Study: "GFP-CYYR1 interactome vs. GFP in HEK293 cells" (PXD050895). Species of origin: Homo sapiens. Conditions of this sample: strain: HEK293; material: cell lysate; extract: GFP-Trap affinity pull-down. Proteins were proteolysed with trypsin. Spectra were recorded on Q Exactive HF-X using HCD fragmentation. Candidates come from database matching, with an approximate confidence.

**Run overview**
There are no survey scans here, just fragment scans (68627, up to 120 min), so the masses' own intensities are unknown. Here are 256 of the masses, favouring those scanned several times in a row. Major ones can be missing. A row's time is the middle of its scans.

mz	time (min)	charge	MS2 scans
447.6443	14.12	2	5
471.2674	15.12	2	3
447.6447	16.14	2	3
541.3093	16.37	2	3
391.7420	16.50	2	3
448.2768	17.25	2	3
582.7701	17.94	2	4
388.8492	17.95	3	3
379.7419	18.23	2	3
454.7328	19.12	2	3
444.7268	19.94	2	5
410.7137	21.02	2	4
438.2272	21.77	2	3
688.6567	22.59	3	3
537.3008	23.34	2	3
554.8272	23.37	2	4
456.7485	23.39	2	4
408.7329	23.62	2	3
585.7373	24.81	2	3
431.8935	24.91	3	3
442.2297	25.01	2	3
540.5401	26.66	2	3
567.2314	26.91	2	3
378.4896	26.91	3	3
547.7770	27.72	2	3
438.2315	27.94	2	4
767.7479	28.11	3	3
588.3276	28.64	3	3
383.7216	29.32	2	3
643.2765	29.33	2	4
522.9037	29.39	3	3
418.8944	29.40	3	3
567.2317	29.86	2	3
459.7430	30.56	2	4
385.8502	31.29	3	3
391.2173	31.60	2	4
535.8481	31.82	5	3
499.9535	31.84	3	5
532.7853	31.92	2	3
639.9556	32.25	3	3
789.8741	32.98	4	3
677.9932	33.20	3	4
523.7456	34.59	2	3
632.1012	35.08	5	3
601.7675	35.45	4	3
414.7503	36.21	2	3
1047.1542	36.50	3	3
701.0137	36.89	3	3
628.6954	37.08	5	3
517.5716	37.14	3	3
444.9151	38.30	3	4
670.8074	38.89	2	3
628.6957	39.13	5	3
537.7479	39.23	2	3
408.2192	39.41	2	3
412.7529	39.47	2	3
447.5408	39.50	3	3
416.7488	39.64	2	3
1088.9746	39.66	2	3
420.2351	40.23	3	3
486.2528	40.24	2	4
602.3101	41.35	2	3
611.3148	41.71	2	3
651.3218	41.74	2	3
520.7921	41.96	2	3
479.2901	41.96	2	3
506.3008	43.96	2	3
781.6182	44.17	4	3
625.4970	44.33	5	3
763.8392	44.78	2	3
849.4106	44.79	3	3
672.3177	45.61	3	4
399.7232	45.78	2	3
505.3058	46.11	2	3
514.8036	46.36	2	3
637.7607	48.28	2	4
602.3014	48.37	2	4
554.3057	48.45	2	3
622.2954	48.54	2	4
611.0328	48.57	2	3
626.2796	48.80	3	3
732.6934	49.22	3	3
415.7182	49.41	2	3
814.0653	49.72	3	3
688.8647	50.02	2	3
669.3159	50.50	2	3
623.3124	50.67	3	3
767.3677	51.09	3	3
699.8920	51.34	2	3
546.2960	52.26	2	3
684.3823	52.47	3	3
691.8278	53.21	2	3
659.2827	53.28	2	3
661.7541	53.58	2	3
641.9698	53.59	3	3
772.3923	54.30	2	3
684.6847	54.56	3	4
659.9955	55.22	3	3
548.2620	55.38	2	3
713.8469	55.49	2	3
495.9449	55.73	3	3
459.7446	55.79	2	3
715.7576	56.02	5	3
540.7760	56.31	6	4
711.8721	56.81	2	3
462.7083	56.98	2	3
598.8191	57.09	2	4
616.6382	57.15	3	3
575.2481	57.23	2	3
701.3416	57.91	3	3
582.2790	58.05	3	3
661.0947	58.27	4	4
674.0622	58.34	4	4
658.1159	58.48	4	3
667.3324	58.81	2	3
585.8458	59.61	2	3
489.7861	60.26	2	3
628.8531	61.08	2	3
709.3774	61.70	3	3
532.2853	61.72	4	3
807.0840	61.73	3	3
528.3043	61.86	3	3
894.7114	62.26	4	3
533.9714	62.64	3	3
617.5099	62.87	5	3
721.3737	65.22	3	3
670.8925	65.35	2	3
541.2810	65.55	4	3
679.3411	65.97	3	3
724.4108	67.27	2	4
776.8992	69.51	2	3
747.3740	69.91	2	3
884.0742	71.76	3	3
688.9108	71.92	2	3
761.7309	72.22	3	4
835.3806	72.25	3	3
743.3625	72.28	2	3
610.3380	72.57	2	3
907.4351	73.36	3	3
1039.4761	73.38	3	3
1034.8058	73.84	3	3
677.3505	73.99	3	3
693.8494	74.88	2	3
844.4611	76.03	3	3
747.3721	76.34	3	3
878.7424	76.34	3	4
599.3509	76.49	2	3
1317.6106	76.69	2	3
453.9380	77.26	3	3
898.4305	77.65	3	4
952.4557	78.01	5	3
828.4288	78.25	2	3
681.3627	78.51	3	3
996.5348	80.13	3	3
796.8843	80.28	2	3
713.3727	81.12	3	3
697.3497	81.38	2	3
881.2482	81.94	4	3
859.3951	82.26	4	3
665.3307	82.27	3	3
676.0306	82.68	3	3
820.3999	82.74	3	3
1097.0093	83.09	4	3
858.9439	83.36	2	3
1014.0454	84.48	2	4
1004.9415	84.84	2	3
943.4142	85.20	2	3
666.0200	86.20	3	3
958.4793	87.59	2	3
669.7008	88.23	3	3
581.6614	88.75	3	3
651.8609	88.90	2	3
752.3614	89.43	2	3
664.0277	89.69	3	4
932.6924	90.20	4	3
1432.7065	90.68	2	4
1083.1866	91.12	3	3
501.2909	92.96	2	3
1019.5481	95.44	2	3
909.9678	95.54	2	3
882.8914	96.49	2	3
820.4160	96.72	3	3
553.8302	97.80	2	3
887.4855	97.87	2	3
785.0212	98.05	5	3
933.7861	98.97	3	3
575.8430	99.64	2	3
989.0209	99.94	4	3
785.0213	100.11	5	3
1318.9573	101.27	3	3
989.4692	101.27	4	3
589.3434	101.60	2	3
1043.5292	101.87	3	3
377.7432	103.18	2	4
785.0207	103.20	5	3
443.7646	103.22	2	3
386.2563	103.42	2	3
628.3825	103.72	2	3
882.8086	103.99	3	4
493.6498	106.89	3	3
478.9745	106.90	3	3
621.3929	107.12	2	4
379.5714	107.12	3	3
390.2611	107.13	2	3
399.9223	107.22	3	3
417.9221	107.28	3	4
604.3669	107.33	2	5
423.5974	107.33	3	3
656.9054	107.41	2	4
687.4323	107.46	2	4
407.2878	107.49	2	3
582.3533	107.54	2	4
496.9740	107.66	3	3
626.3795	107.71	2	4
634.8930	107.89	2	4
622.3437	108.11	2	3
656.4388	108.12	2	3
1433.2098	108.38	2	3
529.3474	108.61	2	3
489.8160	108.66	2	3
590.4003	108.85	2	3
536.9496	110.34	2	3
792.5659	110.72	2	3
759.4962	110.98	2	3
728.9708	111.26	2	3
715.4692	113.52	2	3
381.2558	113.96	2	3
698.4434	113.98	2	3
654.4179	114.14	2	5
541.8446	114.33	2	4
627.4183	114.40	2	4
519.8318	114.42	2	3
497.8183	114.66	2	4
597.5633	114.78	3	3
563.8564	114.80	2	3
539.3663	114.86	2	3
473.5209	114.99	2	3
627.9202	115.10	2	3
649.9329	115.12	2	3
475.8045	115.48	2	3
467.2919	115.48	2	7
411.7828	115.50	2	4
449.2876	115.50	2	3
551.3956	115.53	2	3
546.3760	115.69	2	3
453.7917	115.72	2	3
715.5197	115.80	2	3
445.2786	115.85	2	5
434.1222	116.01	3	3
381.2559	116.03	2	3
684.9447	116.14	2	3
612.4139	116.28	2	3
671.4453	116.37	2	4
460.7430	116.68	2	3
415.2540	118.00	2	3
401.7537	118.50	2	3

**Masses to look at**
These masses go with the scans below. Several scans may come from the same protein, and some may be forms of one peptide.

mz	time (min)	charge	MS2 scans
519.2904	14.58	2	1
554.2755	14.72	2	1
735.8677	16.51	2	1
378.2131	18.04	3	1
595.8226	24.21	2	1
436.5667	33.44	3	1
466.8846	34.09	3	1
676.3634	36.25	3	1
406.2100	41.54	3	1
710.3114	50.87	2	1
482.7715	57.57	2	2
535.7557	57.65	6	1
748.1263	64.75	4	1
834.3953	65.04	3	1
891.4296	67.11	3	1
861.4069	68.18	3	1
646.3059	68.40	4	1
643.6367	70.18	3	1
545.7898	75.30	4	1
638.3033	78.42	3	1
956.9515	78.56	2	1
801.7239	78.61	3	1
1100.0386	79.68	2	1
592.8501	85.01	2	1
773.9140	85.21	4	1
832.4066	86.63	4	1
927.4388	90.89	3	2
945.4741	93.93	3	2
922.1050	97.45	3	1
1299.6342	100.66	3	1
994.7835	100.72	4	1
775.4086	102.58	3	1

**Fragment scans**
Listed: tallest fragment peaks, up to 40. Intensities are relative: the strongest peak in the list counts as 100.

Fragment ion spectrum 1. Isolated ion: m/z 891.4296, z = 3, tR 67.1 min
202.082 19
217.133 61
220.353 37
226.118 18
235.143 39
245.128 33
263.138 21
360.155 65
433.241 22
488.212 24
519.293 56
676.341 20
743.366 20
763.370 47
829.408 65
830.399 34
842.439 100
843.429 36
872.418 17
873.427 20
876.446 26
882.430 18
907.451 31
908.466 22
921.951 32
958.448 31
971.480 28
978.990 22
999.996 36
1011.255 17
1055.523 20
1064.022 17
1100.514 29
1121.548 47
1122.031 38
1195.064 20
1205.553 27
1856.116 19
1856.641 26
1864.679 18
Match: ADPFDQGVVATDEVKEEPPEPFQK, high, 90%
Peak annotations:
360.16 int DPF
488.21 int PFDQ
519.29 y4
842.44 y7
872.42 y15++
921.95 y16++
971.48 y8
1000.00 y18++
1055.52 y19-NH3++
1064.02 y19++
1100.51 y9
1121.55 y20++
1195.06 y21++

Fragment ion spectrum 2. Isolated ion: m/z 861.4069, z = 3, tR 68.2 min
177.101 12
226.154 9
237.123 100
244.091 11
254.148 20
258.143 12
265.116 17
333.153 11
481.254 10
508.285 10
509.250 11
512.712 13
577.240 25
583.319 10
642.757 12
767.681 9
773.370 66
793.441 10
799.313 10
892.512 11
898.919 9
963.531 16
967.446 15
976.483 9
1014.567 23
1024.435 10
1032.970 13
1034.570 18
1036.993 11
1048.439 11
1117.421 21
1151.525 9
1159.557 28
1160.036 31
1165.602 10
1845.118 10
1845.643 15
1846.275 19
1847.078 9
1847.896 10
Match: TYPGVMHSSCPQEMAAVKEFLEK, high, 90%
Peak annotations:
237.12 a2
254.15 int PGV
258.14 y2-H2O
265.12 b2
583.32 y10++
793.44 y6
892.51 y7
898.92 y16++
963.53 y8
967.45 y17++
1032.97 y18++
1034.57 y9
1159.56 y21++
1165.60 y10

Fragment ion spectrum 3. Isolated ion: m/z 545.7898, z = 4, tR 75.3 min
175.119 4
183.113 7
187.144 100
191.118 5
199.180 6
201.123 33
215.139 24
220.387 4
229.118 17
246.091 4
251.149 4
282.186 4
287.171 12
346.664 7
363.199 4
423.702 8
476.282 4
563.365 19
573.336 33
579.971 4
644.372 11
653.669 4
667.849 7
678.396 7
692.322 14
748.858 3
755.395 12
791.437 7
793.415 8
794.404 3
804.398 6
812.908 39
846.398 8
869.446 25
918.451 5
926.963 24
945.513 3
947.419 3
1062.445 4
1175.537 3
Match: TLLDIDNTRMTLDDFRIK, high, 90%
Peak annotations:
187.14 a2
201.12 int LD-CO
215.14 b2
229.12 int LD
282.19 y4++
563.37 y4
579.97 y14+++
678.40 y5
755.40 y12++
793.42 y6
804.40 y13-NH3++
812.91 y13++
869.45 y14++
918.45 y15-NH3++
926.96 y15++

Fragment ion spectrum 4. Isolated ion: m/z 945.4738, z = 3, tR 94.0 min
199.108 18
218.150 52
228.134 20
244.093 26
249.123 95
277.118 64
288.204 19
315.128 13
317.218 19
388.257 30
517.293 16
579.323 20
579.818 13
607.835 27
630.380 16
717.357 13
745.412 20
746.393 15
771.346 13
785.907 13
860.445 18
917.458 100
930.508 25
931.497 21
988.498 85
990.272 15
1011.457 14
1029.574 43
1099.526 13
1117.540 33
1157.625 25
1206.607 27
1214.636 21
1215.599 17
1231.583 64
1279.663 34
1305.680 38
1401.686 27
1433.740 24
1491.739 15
Match: FEPTVFRDTLVQGLNEAGDDLEAVAK, very high, 99%
Peak annotations:
199.11 int PT
218.15 y2
228.13 int VQ
244.09 int NE
249.12 a2
277.12 b2
315.13 int NEA
317.22 y3
388.26 y4
517.29 y5
630.38 y6
745.41 y7
860.45 y8
917.46 y9
988.50 y10
1099.53 y11-H2O
1117.54 y11
1206.61 b10
1231.58 y12
1279.66 y24++
1305.68 b11
1401.69 y14
1433.74 b12

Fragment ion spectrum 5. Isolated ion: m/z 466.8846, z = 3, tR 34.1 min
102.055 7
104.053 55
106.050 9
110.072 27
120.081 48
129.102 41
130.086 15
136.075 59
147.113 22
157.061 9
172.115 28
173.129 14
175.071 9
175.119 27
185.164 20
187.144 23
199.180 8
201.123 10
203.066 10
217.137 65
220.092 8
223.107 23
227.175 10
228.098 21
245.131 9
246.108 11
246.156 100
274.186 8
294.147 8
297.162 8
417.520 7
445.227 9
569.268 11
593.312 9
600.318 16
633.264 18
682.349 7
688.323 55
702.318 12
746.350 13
Match: MLSSAYISDHM(+15.99)K, high, 90%
Peak annotations:
104.05 Imm-M
110.07 Imm-H
129.10 y1-H2O
130.09 y1-NH3
136.08 Imm-Y
147.11 y1
217.14 a2
228.10 int SSA-H2O
245.13 b2
246.11 int SSA
294.15 y2
569.27 y5-CH4SO
633.26 y5
682.35 y6-CH4SO
746.35 y6

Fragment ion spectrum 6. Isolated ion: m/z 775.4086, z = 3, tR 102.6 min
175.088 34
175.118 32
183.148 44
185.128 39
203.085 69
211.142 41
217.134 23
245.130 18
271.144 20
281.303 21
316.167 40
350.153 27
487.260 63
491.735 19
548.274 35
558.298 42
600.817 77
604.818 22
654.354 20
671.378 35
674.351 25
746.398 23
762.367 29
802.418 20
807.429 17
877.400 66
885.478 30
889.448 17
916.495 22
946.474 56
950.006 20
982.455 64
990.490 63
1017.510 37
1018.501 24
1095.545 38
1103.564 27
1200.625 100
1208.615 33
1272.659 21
Match: RYADTLFDILVAGSMLAPGGTR, very high, 99%
Peak annotations:
175.12 y1
185.13 int LA
217.13 int ML-CO
245.13 int ML
271.14 y6-NH3++
316.17 y3-NH3
487.26 y5
491.74 b8++
548.27 b9++
558.30 y6
604.82 b10++
654.35 b11++
671.38 y7
802.42 y8
889.45 y9
946.47 y10
982.46 b8
1017.51 y11
1095.55 b9
1208.62 b10
Further peaks fit a co-eluting peptide: MAFPLLDMVDLER/2 at m/z 775.39, with b2 203.09, b3 350.15, y7 877.40, y8 990.49, b9 1018.50, y10 1200.63

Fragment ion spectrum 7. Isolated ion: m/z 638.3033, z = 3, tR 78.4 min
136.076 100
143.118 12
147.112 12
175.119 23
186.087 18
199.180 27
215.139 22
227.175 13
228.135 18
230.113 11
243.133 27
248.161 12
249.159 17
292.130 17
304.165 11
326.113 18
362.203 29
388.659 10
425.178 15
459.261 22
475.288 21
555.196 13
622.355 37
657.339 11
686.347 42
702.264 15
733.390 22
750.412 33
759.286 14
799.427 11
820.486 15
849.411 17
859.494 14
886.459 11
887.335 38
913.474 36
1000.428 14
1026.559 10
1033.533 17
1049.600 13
Match: GNHMDFGQLYQFLNTK, very high, 99%
Peak annotations:
136.08 Imm-Y
147.11 y1
186.09 int GQ
228.14 int LN
248.16 y2
292.13 int YQ
362.20 y3
475.29 y4
555.20 b5
622.36 y5
702.26 b6
733.39 y6-NH3
750.41 y6
759.29 b7
913.47 y7
1000.43 b9
1026.56 y8
Further peaks fit a co-eluting peptide: IEFSLPDLEGR/2 at m/z 638.33, with y1 175.12, b2 243.13, y6 686.35, y7 799.43, y8 886.46, y9 1033.53

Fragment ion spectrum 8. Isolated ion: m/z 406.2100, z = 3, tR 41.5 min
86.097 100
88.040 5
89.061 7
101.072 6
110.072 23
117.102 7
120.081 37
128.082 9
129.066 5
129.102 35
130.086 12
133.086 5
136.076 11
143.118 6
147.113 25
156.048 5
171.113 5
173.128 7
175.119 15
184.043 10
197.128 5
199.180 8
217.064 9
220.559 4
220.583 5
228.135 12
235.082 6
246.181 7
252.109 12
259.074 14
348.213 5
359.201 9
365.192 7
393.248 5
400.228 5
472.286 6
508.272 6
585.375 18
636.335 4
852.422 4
Match: LNHLCGADFVK, very high, 99%
Peak annotations:
86.10 Imm-L/I
88.04 Imm-D
101.07 int GA-CO
110.07 Imm-H
120.08 Imm-F
129.07 int GA
129.10 y1-H2O
130.09 y1-NH3
147.11 y1
197.13 y3++
228.14 b2
246.18 y2
252.11 int NH
365.19 b3
393.25 y3
508.27 y4
636.34 y6
852.42 y8

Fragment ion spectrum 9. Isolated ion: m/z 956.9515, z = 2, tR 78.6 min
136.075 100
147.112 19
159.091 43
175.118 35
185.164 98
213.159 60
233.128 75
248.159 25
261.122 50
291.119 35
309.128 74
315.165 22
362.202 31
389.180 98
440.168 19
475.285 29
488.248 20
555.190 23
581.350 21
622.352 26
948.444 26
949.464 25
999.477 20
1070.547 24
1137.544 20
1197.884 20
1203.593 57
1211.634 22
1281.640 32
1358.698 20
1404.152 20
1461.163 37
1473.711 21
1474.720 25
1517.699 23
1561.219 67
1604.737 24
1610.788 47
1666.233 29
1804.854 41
The same neutral mass as scan 7, in a different charge state and at about the same time. Recurring here: scan 7's b5, y1, y2, y3, y4 and y5.
Match: GNHMDFGQLYQFLNTK, very high, 99%
Peak annotations:
136.08 Imm-Y
147.11 y1
248.16 y2
291.12 b3-H2O
309.13 b3
362.20 y3
440.17 b4
475.29 y4
555.19 b5
622.35 y5
948.44 parent-NH3++
1211.63 y10
1358.70 y11
1473.71 y12
1474.72 y12 isotope

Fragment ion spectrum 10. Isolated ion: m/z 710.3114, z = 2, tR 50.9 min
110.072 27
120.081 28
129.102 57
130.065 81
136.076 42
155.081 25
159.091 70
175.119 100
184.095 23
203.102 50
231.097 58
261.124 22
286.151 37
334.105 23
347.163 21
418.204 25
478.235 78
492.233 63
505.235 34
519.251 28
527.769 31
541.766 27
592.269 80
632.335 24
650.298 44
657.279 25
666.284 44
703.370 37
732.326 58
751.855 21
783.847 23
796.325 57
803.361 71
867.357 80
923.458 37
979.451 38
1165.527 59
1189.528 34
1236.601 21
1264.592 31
Match: TECYGYALGDATR, very high, 99%
Peak annotations:
136.08 Imm-Y
175.12 y1
203.10 a2
231.10 b2
334.11 b3
519.25 y5
632.34 y6
703.37 y7
923.46 y9
1189.53 y11

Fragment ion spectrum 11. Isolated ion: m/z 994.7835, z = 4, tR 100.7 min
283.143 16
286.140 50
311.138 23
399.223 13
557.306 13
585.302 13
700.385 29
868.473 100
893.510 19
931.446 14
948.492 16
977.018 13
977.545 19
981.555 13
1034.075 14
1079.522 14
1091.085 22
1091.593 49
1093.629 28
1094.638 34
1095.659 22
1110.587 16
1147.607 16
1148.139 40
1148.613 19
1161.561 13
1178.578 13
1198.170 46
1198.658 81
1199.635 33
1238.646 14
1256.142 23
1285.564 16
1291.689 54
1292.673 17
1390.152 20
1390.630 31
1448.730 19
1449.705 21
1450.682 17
Match: YFLAEGIVNGHTLLVASAKEDPANILQELPAPLLDDK picked at isotope +1, low, 60%
Peak annotations:
283.14 a2
311.14 b2
399.22 int EGIV
700.39 y6
868.47 y8
981.56 y9
1110.59 y10
1238.65 y11
1256.14 b24++

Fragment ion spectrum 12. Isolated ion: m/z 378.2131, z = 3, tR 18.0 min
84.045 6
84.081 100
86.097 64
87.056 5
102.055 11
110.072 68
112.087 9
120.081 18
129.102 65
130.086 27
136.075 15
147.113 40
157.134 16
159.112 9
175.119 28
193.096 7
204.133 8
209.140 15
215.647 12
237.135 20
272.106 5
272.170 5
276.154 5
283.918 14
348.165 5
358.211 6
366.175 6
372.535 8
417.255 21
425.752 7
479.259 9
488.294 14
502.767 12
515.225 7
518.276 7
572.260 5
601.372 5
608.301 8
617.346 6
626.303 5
Match: KCSVNLANKR, very high, 99%
Peak annotations:
84.08 Imm-K-NH3
86.10 Imm-L/I
87.06 Imm-N
112.09 Imm-R-NH3
175.12 y1
358.21 y6++
372.54 parent-NH3+++
417.26 y3
488.29 y4
502.77 y9++
515.23 b5-NH3
601.37 y5

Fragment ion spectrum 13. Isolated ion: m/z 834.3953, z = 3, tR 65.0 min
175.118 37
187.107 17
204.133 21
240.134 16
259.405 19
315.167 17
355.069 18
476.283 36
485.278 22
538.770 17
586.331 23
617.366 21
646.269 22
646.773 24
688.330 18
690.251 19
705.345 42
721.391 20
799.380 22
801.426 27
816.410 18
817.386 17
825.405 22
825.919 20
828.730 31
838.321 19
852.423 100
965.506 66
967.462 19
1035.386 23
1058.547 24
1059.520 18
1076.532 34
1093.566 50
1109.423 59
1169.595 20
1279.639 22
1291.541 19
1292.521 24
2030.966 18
Match: EMEHYFSQGLSVQLFNDGSKGK, high, 90%
Peak annotations:
187.11 y2-NH3
204.13 y2
315.17 int SVQ
476.28 y5
538.77 y10-NH3++
646.27 b11-H2O++
646.77 b11-NH3++
688.33 y7-NH3
690.25 b5
705.35 y7
828.73 parent-NH3+++
852.42 y8
965.51 y9
1035.39 b8-NH3
1076.53 y10-NH3
1093.57 y10
1109.42 b9
1279.64 y12
1291.54 b11-H2O
1292.52 b11-NH3

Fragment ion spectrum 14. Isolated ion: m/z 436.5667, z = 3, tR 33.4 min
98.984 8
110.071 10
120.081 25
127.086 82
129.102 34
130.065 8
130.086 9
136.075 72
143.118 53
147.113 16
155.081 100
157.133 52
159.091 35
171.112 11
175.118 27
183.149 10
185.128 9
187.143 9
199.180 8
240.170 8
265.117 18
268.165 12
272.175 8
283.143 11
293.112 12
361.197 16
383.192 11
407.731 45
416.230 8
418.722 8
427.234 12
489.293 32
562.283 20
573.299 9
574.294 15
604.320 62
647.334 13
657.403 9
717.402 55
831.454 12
Match: ALYEALKENEK, high, 90%
Peak annotations:
129.10 y1-H2O
130.09 y1-NH3
136.08 Imm-Y
147.11 y1
157.13 a2
185.13 b2
416.23 y7++
562.28 y9++
647.33 y5
831.45 y7
Further peaks fit a co-eluting peptide: GPLDKWR/2 at m/z 436.24, with b2 155.08, y1 175.12, b3 268.17, y2 361.20, b4 383.19, y3 489.29, y4 604.32, y5 717.40

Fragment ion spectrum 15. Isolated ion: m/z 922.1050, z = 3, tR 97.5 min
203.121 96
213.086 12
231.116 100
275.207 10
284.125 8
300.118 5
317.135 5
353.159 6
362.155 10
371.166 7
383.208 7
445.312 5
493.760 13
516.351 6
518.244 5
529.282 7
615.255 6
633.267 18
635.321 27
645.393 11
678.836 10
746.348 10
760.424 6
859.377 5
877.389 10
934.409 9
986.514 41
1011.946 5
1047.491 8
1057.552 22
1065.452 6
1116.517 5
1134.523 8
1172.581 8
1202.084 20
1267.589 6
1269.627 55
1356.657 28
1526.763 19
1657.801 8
Match: MVMPSWFDLMGLSPDAPEDEAGIKK, very high, 99%
Peak annotations:
203.12 a2
213.09 int PD
231.12 b2
275.21 y2
284.13 int PDA
300.12 int SPD
362.16 b3
445.31 y4
493.76 y9++
516.35 y5
529.28 y10++
633.27 int PSWFD
635.32 y12++
645.39 y6
678.84 y13++
746.35 int PSWFDL
760.42 y7
986.51 y9
1057.55 y10
1172.58 y11
1202.08 y22++
1267.59 y23++
1269.63 y12
1356.66 y13
1526.76 y15
1657.80 y16

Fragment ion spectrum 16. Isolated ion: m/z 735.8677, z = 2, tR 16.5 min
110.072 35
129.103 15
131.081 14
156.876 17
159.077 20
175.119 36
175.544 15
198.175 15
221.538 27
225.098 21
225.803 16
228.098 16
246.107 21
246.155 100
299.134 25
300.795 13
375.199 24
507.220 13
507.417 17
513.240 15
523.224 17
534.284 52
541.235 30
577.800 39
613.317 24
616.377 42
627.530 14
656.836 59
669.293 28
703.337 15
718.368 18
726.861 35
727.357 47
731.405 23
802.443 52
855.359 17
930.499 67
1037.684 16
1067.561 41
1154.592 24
Match: SASASHQADIKEAR, very high, 99%
Peak annotations:
110.07 Imm-H
131.08 a2
159.08 b2
175.12 y1
225.10 int SH
228.10 b3-H2O
246.11 b3
246.16 y2
299.13 b4-H2O
375.20 y3
513.24 a6
523.22 b6-H2O
534.28 y9++
541.24 b6
577.80 y10++
613.32 y11++
616.38 y5
656.84 y12++
669.29 b7
726.86 parent-H2O++
727.36 parent-NH3++
731.41 y6
802.44 y7
855.36 b9
930.50 y8
1067.56 y9
1154.59 y10

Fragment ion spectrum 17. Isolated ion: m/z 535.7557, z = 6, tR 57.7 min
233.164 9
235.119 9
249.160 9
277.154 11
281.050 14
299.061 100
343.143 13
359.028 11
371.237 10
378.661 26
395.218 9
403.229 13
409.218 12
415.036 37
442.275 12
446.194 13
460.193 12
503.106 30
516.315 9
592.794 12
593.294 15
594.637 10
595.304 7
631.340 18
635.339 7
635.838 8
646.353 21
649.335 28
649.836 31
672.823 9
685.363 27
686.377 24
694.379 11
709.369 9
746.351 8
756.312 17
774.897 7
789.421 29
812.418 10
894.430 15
Match: HHHTDGAYFGTGFPHMLFMVHPEYRPK, low, 60%
Peak annotations:
343.14 b6++
378.66 b7++
395.22 y6++
460.19 b8++
594.64 y14+++
756.31 b7
789.42 y6

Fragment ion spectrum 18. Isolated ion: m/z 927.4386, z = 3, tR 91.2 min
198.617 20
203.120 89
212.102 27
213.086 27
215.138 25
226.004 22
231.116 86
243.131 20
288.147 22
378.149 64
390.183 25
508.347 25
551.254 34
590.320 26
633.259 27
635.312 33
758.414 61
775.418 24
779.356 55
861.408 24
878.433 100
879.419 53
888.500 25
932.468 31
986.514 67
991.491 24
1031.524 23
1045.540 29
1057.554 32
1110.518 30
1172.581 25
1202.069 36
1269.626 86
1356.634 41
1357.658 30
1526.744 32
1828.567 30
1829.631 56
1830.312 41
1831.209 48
Against scan 15, this peptide measures about 16.00 Da heavier. The peaks in common include scan 15's b2, y9, y10, y11, y12, y12++, y15 and y22++. Moved by the same mass: scan 15's b3 to 378.15.
Match: MVM(+15.99)PSWFDLMGLSPDAPEDEAGIKK, high, 90%
Peak annotations:
203.12 a2
231.12 b2
378.15 b3
635.31 y12++
986.51 y9
1057.55 y10
1172.58 y11
1202.07 y22++
1269.63 y12
1526.74 y15

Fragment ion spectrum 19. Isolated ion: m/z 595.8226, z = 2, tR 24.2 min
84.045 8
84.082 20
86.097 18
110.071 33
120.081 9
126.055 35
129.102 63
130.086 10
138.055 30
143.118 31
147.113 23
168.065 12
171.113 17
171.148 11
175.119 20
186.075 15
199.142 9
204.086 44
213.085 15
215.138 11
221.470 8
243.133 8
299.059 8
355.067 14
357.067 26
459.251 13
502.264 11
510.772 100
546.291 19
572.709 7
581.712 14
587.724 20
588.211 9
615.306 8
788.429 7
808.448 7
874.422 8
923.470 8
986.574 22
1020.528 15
Match: VAPDEKYVAAK, very high, 99%
Peak annotations:
84.05 Imm-E-H2O
84.08 Imm-K-NH3
129.10 y1-H2O
130.09 y1-NH3
143.12 a2
147.11 y1
171.11 b2
502.26 y9-NH3++
510.77 y9++
546.29 y10++
808.45 y7
1020.53 y9

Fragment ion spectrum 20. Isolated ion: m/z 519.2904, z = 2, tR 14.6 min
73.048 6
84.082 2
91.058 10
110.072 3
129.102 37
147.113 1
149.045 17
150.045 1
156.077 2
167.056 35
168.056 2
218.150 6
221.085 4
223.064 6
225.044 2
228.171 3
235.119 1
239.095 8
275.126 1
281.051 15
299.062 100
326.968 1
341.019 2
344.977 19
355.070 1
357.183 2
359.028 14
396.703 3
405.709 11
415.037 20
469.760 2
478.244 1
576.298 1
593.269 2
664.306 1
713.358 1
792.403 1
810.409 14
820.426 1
Match: VKPHDKDAK, high, 90%
Peak annotations:
84.08 Imm-K-NH3
110.07 Imm-H
129.10 y1-H2O
147.11 y1
218.15 y2
228.17 b2
357.18 y6++
396.70 y7-H2O++
405.71 y7++
469.76 y8++
576.30 y5
713.36 y6
792.40 y7-H2O
810.41 y7
820.43 b7

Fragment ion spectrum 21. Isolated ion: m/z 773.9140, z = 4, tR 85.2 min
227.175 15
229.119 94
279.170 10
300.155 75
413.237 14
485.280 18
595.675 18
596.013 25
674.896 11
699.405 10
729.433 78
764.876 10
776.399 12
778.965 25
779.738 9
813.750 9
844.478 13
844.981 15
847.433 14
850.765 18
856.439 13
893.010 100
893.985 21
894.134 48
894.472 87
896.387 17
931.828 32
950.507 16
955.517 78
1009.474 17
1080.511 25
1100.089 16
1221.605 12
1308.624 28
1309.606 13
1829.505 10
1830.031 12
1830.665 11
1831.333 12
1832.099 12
Match: DLAILQCHGELDPMVPVRFGALTAEKLR, high, 90%
Peak annotations:
227.18 int IL
229.12 b2
300.16 b3
413.24 b4
595.68 y16+++
596.01 y16+++ isotope
699.41 y6-H2O
729.43 y13++
778.97 y14++
813.75 y22+++
844.48 y15++
844.98 y15++ isotope
856.44 y23+++
893.01 y16++
894.13 y24+++
894.47 y24+++ isotope
931.83 y25+++
950.51 y17++
955.52 y26+++
1080.51 b10
1100.09 y20++
1308.62 b12

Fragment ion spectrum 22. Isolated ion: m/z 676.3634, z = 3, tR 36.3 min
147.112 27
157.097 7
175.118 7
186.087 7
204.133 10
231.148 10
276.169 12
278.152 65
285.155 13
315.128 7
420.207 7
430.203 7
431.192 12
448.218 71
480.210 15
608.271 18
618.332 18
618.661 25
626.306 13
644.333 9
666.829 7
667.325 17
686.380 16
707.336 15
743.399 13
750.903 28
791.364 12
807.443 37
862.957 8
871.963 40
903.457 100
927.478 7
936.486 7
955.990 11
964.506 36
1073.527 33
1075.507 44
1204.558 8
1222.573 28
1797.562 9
Match: VGQEIEVRPGIVSKDSEGK, very high, 99%
Peak annotations:
147.11 y1
157.10 b2
186.09 int GQ
204.13 y2
285.16 b3
315.13 int GQE
420.21 y4
686.38 y13++
750.90 y14++
807.44 y15++
862.96 y16-H2O++
871.96 y16++
927.48 y17-NH3++
955.99 y18-NH3++
964.51 y18++
Further peaks fit a co-eluting peptide: KFGDPVVQSDMK/2 at m/z 675.84, with b2 276.17, y2 278.15, b4 448.22, y4 480.21, y5 608.27, b6 644.33, y6 707.34, y8 903.46, b10 1073.53, y10 1075.51, b11 1204.56, y11 1222.57

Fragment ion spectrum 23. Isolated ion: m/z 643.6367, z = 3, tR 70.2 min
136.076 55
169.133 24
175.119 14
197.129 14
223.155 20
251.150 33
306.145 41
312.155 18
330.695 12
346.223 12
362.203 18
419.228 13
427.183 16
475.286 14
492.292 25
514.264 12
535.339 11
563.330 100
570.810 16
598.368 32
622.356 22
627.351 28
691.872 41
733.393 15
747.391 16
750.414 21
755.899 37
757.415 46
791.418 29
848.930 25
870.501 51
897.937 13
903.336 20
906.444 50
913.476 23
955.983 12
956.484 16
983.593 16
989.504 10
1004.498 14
Relative to scan 9, the neutral mass is about 16.00 Da heavier. Shared peaks include that scan's y3, y4 and y5.
Match: GNHM(+15.99)DFGQLYQFLNTK, high, 90%
Peak annotations:
136.08 Imm-Y
362.20 y3
475.29 y4
622.36 y5
733.39 y6-NH3
750.41 y6
903.34 b8
913.48 y7

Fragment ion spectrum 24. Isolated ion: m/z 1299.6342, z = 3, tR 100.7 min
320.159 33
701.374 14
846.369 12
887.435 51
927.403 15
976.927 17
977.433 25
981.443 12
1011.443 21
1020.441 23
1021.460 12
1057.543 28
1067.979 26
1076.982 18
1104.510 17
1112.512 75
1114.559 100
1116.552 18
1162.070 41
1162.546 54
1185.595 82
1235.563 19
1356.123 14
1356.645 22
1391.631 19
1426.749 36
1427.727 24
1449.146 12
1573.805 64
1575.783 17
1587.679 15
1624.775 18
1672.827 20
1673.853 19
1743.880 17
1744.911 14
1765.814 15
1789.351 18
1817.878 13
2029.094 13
Match: VYAEADSQESADHLAHEVSLAVFQLAGGIGERPQPGF picked at isotope +1, moderate, 65%; alternatively VYAEADSQESADHLAHEVSLAVFQ(+0.98)LAGGIGERPQPGF, very low, 15%
Either deamidation, or the instrument picked a heavier isotope.
Peak annotations (best match):
320.16 y3
701.37 y6
846.37 b8-H2O
887.44 y8
927.40 b17++
976.93 b18++
977.43 b18++ isotope
1011.44 b19-H2O++
1020.44 b19++
1057.54 y10
1067.98 b20-H2O++
1076.98 b20++
1112.51 b21++
1114.56 y11
1185.60 y12
1235.56 b23++
1426.75 y14
1573.81 y15
1587.68 b15
1672.83 y32-H2O++

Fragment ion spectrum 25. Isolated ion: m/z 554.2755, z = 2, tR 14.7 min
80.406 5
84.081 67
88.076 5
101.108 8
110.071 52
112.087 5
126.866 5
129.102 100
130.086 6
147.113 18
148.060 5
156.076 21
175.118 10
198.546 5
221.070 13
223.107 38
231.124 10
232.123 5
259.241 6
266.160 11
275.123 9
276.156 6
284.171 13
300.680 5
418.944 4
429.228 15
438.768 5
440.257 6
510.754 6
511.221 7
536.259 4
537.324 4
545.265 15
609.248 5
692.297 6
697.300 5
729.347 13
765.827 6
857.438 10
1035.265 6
Match: SYKDDSKHK, very high, 99%
Peak annotations:
84.08 Imm-K-NH3
101.11 Imm-K
110.07 Imm-H
129.10 y1-H2O
130.09 y1-NH3
147.11 y1
223.11 a2
266.16 y2-H2O
284.17 y2
429.23 y7++
510.75 y8++
545.27 parent-H2O++
609.25 b5
729.35 y6
857.44 y7

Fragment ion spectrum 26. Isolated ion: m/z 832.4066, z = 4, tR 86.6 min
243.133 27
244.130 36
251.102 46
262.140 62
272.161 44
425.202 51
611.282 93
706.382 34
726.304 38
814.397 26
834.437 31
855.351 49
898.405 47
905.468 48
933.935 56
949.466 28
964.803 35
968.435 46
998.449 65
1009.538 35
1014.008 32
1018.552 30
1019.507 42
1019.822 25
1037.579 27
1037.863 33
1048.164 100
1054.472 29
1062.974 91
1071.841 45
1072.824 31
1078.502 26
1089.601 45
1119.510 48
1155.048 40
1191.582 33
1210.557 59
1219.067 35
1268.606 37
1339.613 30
Match: LASYLDKVQALEEANNDLENKIQ(+0.98)DWYDK, very high, 99%
Peak annotations:
243.13 int LE
244.13 y2-H2O
251.10 int SY
262.14 y2
272.16 b3
425.20 y3
611.28 y4
726.30 y5
855.35 y6
898.41 y14++
933.94 y15++
964.80 y24+++
968.44 y7
998.45 y16++
1018.55 b9
1048.16 y26+++
1054.47 y17-NH3++
1062.97 y17++
1071.84 y27+++
1078.50 y8-H2O
1089.60 b10
1119.51 y18++
1155.05 y19++
1210.56 y9
1219.07 y20++
1268.61 y21++
1339.61 y10

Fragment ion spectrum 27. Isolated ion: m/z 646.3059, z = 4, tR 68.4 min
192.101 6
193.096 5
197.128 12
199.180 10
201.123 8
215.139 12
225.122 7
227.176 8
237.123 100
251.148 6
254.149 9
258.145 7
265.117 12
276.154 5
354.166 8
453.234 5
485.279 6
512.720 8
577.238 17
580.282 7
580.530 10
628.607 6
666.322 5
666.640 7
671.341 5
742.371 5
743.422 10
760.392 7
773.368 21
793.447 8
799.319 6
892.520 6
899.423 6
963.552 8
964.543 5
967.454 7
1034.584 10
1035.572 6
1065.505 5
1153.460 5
Same neutral mass as scan 2, in a different charge state and at about the same time. The peaks in common include that scan's b2, y6, y7, y8, y9 and y17++.
Match: TYPGVMHSSCPQEMAAVKEFLEK, high, 90%
Peak annotations:
237.12 a2
254.15 int PGV
258.15 y2-H2O
265.12 b2
276.15 y2
580.28 y21++++
580.53 y21++++ isotope
760.39 y13++
773.37 y21+++
793.45 y6
892.52 y7
963.55 y8
967.45 y17++
1034.58 y9

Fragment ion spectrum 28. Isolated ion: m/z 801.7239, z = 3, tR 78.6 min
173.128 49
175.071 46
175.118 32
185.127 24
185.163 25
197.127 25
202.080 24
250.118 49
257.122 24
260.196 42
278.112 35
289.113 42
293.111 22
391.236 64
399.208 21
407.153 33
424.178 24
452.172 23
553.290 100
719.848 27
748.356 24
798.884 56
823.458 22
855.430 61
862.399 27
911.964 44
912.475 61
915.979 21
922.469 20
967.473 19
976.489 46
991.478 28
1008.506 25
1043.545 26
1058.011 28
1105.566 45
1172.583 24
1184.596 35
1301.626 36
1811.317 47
Match: SSNYEIITGHEEGYFTAIMLK, very high, 99%
Peak annotations:
175.07 b2
185.13 int AI
202.08 int SN
250.12 int NY-CO
260.20 y2
278.11 int NY
289.11 b3
293.11 int YE
391.24 y3
407.15 int NYE
424.18 a4
452.17 b4
719.85 y12++
748.36 y13++
798.88 y14++
823.46 y7
855.43 y15++
911.96 y16++
967.47 y17-H2O++
976.49 y17++
1043.55 y9
1058.01 y18++
1172.58 y10
1301.63 y11

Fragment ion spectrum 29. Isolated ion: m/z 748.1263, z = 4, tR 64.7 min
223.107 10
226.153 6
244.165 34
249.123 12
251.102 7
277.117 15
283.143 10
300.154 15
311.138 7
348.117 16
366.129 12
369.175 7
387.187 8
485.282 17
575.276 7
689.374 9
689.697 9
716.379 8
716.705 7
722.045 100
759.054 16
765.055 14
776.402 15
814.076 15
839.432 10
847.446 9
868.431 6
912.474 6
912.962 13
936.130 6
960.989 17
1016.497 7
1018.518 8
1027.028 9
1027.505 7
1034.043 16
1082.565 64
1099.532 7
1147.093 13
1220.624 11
Match: ALN(+0.98)SYFEPPVEESALERRPETISEPK, high, 85%
Peak annotations:
223.11 int SY-CO
226.15 y2-H2O
244.17 y2
249.12 int FE-CO
251.10 int SY
277.12 int FE
283.14 int YF-CO
300.15 b3
311.14 int YF
348.12 int N(+0.98)SY-H2O
366.13 int N(+0.98)SY
369.18 b4-H2O
387.19 b4
689.70 y18+++
722.05 y19+++
765.06 y20+++
814.08 y21+++
868.43 y22+++
1034.04 y18++
1082.57 y19++
1147.09 y20++
1220.62 y21++

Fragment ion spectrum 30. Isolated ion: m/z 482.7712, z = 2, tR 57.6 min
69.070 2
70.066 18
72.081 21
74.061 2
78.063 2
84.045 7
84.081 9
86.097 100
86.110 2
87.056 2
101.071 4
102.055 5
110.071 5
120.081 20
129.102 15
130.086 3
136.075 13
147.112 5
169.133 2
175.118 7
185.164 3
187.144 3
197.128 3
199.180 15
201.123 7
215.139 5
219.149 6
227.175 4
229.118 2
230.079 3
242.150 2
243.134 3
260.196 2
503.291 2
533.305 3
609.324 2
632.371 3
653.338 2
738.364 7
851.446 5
Match: ILEDSFLK, moderate, 80%; alternatively LEIYADLK, very low, 15%
The fragments do not clearly separate these candidates.
Peak annotations (best match):
84.05 Imm-E-H2O
84.08 Imm-K-NH3
86.10 Imm-L/I
102.06 Imm-E
120.08 Imm-F
129.10 y1-H2O
130.09 y1-NH3
147.11 y1
199.18 a2
215.14 int LE-CO
227.18 b2
243.13 int LE
260.20 y2
609.32 y5
738.36 y6
851.45 y7

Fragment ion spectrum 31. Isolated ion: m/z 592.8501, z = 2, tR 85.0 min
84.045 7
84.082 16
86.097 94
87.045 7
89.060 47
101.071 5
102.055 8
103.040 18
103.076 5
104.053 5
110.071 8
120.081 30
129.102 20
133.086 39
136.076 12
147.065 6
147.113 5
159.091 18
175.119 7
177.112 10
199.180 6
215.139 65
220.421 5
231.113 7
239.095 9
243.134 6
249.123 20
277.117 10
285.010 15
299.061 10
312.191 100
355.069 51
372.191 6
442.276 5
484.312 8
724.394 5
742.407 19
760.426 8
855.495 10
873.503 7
Match: EFLEKLLPPV, high, 90%
Peak annotations:
84.05 Imm-E-H2O
84.08 Imm-K-NH3
86.10 Imm-L/I
102.06 a1
120.08 Imm-F
215.14 y2
243.13 int LE
249.12 a2
277.12 b2
312.19 y3
372.19 b3-H2O
484.31 int LEKL
742.41 b6-H2O
760.43 b6
855.50 b7-H2O
873.50 b7

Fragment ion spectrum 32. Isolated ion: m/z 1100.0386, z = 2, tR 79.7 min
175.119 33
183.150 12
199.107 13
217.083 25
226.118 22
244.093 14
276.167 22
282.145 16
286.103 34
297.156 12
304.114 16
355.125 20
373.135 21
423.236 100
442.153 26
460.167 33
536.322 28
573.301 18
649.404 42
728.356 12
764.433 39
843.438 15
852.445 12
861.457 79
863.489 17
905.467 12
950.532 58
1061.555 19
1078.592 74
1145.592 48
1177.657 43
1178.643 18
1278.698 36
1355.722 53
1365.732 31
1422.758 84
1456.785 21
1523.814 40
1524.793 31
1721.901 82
Match: DTSSSPTTGSTVQSVDLIFTR, very high, 99%
Peak annotations:
175.12 y1
199.11 int PT
217.08 b2
276.17 y2
286.10 b3-H2O
304.11 b3
373.14 b4-H2O
423.24 y3
460.17 b5-H2O
536.32 y4
649.40 y5
764.43 y6
852.45 y16-H2O++
861.46 y16++
863.49 y7
950.53 y8
1061.56 y9-NH3
1078.59 y9
1177.66 y10
1278.70 y11
1365.73 y12
1422.76 y13
1523.81 y14
1721.90 y16

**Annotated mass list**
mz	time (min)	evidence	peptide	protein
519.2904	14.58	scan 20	VKPHDKDAK	PPP5C
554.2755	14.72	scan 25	SYKDDSKHK	BCLAF1
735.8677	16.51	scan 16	SASASHQADIKEAR	LBR
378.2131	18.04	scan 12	KCSVNLANKR	FHL1 (or a close relative)
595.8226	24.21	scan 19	VAPDEKYVAAK	PREPL
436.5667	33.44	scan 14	ALYEALKENEK	GMNN
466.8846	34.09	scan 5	MLSSAYISDHM(+15.99)K	MAZ
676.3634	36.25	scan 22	VGQEIEVRPGIVSKDSEGK	EIF2S3
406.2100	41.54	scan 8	LNHLCGADFVK	PGM3
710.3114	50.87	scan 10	TECYGYALGDATR	PPP5C
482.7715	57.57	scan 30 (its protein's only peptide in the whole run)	ILEDSFLK (uncertain)	ZHX2, if the peptide is right (rests on one peptide)
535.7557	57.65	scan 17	HHHTDGAYFGTGFPHMLFMVHPEYRPK (uncertain)	CSNK2B, if the peptide is right
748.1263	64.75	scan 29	ALN(+0.98)SYFEPPVEESALERRPETISEPK	TDP2
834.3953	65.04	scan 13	EMEHYFSQGLSVQLFNDGSKGK	PGM3
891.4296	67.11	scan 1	ADPFDQGVVATDEVKEEPPEPFQK	ZNF618
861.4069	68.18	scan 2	TYPGVMHSSCPQEMAAVKEFLEK	LYPLA2
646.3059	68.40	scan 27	TYPGVMHSSCPQEMAAVKEFLEK	LYPLA2
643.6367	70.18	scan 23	GNHM(+15.99)DFGQLYQFLNTK	RWDD2B
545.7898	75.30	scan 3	TLLDIDNTRMTLDDFRIK	KRT9 (or a close relative), a contaminant
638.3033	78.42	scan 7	GNHMDFGQLYQFLNTK	RWDD2B
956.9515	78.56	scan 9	GNHMDFGQLYQFLNTK	RWDD2B
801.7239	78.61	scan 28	SSNYEIITGHEEGYFTAIMLK	TDP2
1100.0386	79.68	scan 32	DTSSSPTTGSTVQSVDLIFTR	RWDD2B
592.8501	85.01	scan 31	EFLEKLLPPV	LYPLA2
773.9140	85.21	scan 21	DLAILQCHGELDPMVPVRFGALTAEKLR	LYPLA2
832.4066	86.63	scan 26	LASYLDKVQALEEANNDLENKIQ(+0.98)DWYDK	KRT9 (or a close relative), a contaminant
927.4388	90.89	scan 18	MVM(+15.99)PSWFDLMGLSPDAPEDEAGIKK	LYPLA2
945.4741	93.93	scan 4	FEPTVFRDTLVQGLNEAGDDLEAVAK	BZW2
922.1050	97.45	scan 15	MVMPSWFDLMGLSPDAPEDEAGIKK	LYPLA2
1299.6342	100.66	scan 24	VYAEADSQESADHLAHEVSLAVFQLAGGIGERPQPGF picked at isotope +1 (uncertain)	PGM3, if the peptide is right
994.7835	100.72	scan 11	YFLAEGIVNGHTLLVASAKEDPANILQELPAPLLDDK picked at isotope +1 (uncertain)	ELP4, if the peptide is right
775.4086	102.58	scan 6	RYADTLFDILVAGSMLAPGGTR	BZW2

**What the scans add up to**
- Scans 2, 15, 18, 21, 27 and 31: 4 peptides of Acyl-protein thioesterase 2 (LYPLA2, O95372). These scans cover residues 70-94, 165-192 and 204-231 of its 231 residues.
- Scans 3 and 26: 2 peptides of Keratin, type I cytoskeletal 9 (KRT9, P35527), a common contaminant. These scans cover residues 164-191 and 225-242 of its 623 residues.
- Scans 4 and 6: 2 peptides of eIF5-mimic protein 1 (BZW2, Q9Y6E2). These scans cover residues 25-50 and 63-84 of its 419 residues.
- Scans 7, 9, 23 and 32: 2 peptides of RWD domain-containing protein 2B (RWDD2B, P57060). These scans cover residues 169-189 and 289-304 of its 319 residues.
- Scans 8 and 13: 2 peptides of Phosphoacetylglucosamine mutase (PGM3, O95394). These scans cover residues 223-255 of its 542 residues. Scan 24 may belong here too.
- Scans 10 and 20: 2 peptides of Serine/threonine-protein phosphatase 5 (PPP5C, P53041). These scans cover residues 75-87 and 125-133 of its 499 residues.
- Scans 28 and 29: 2 peptides of Tyrosyl-DNA phosphodiesterase 2 (TDP2, O95551). These scans cover residues 57-82 and 165-185 of its 362 residues.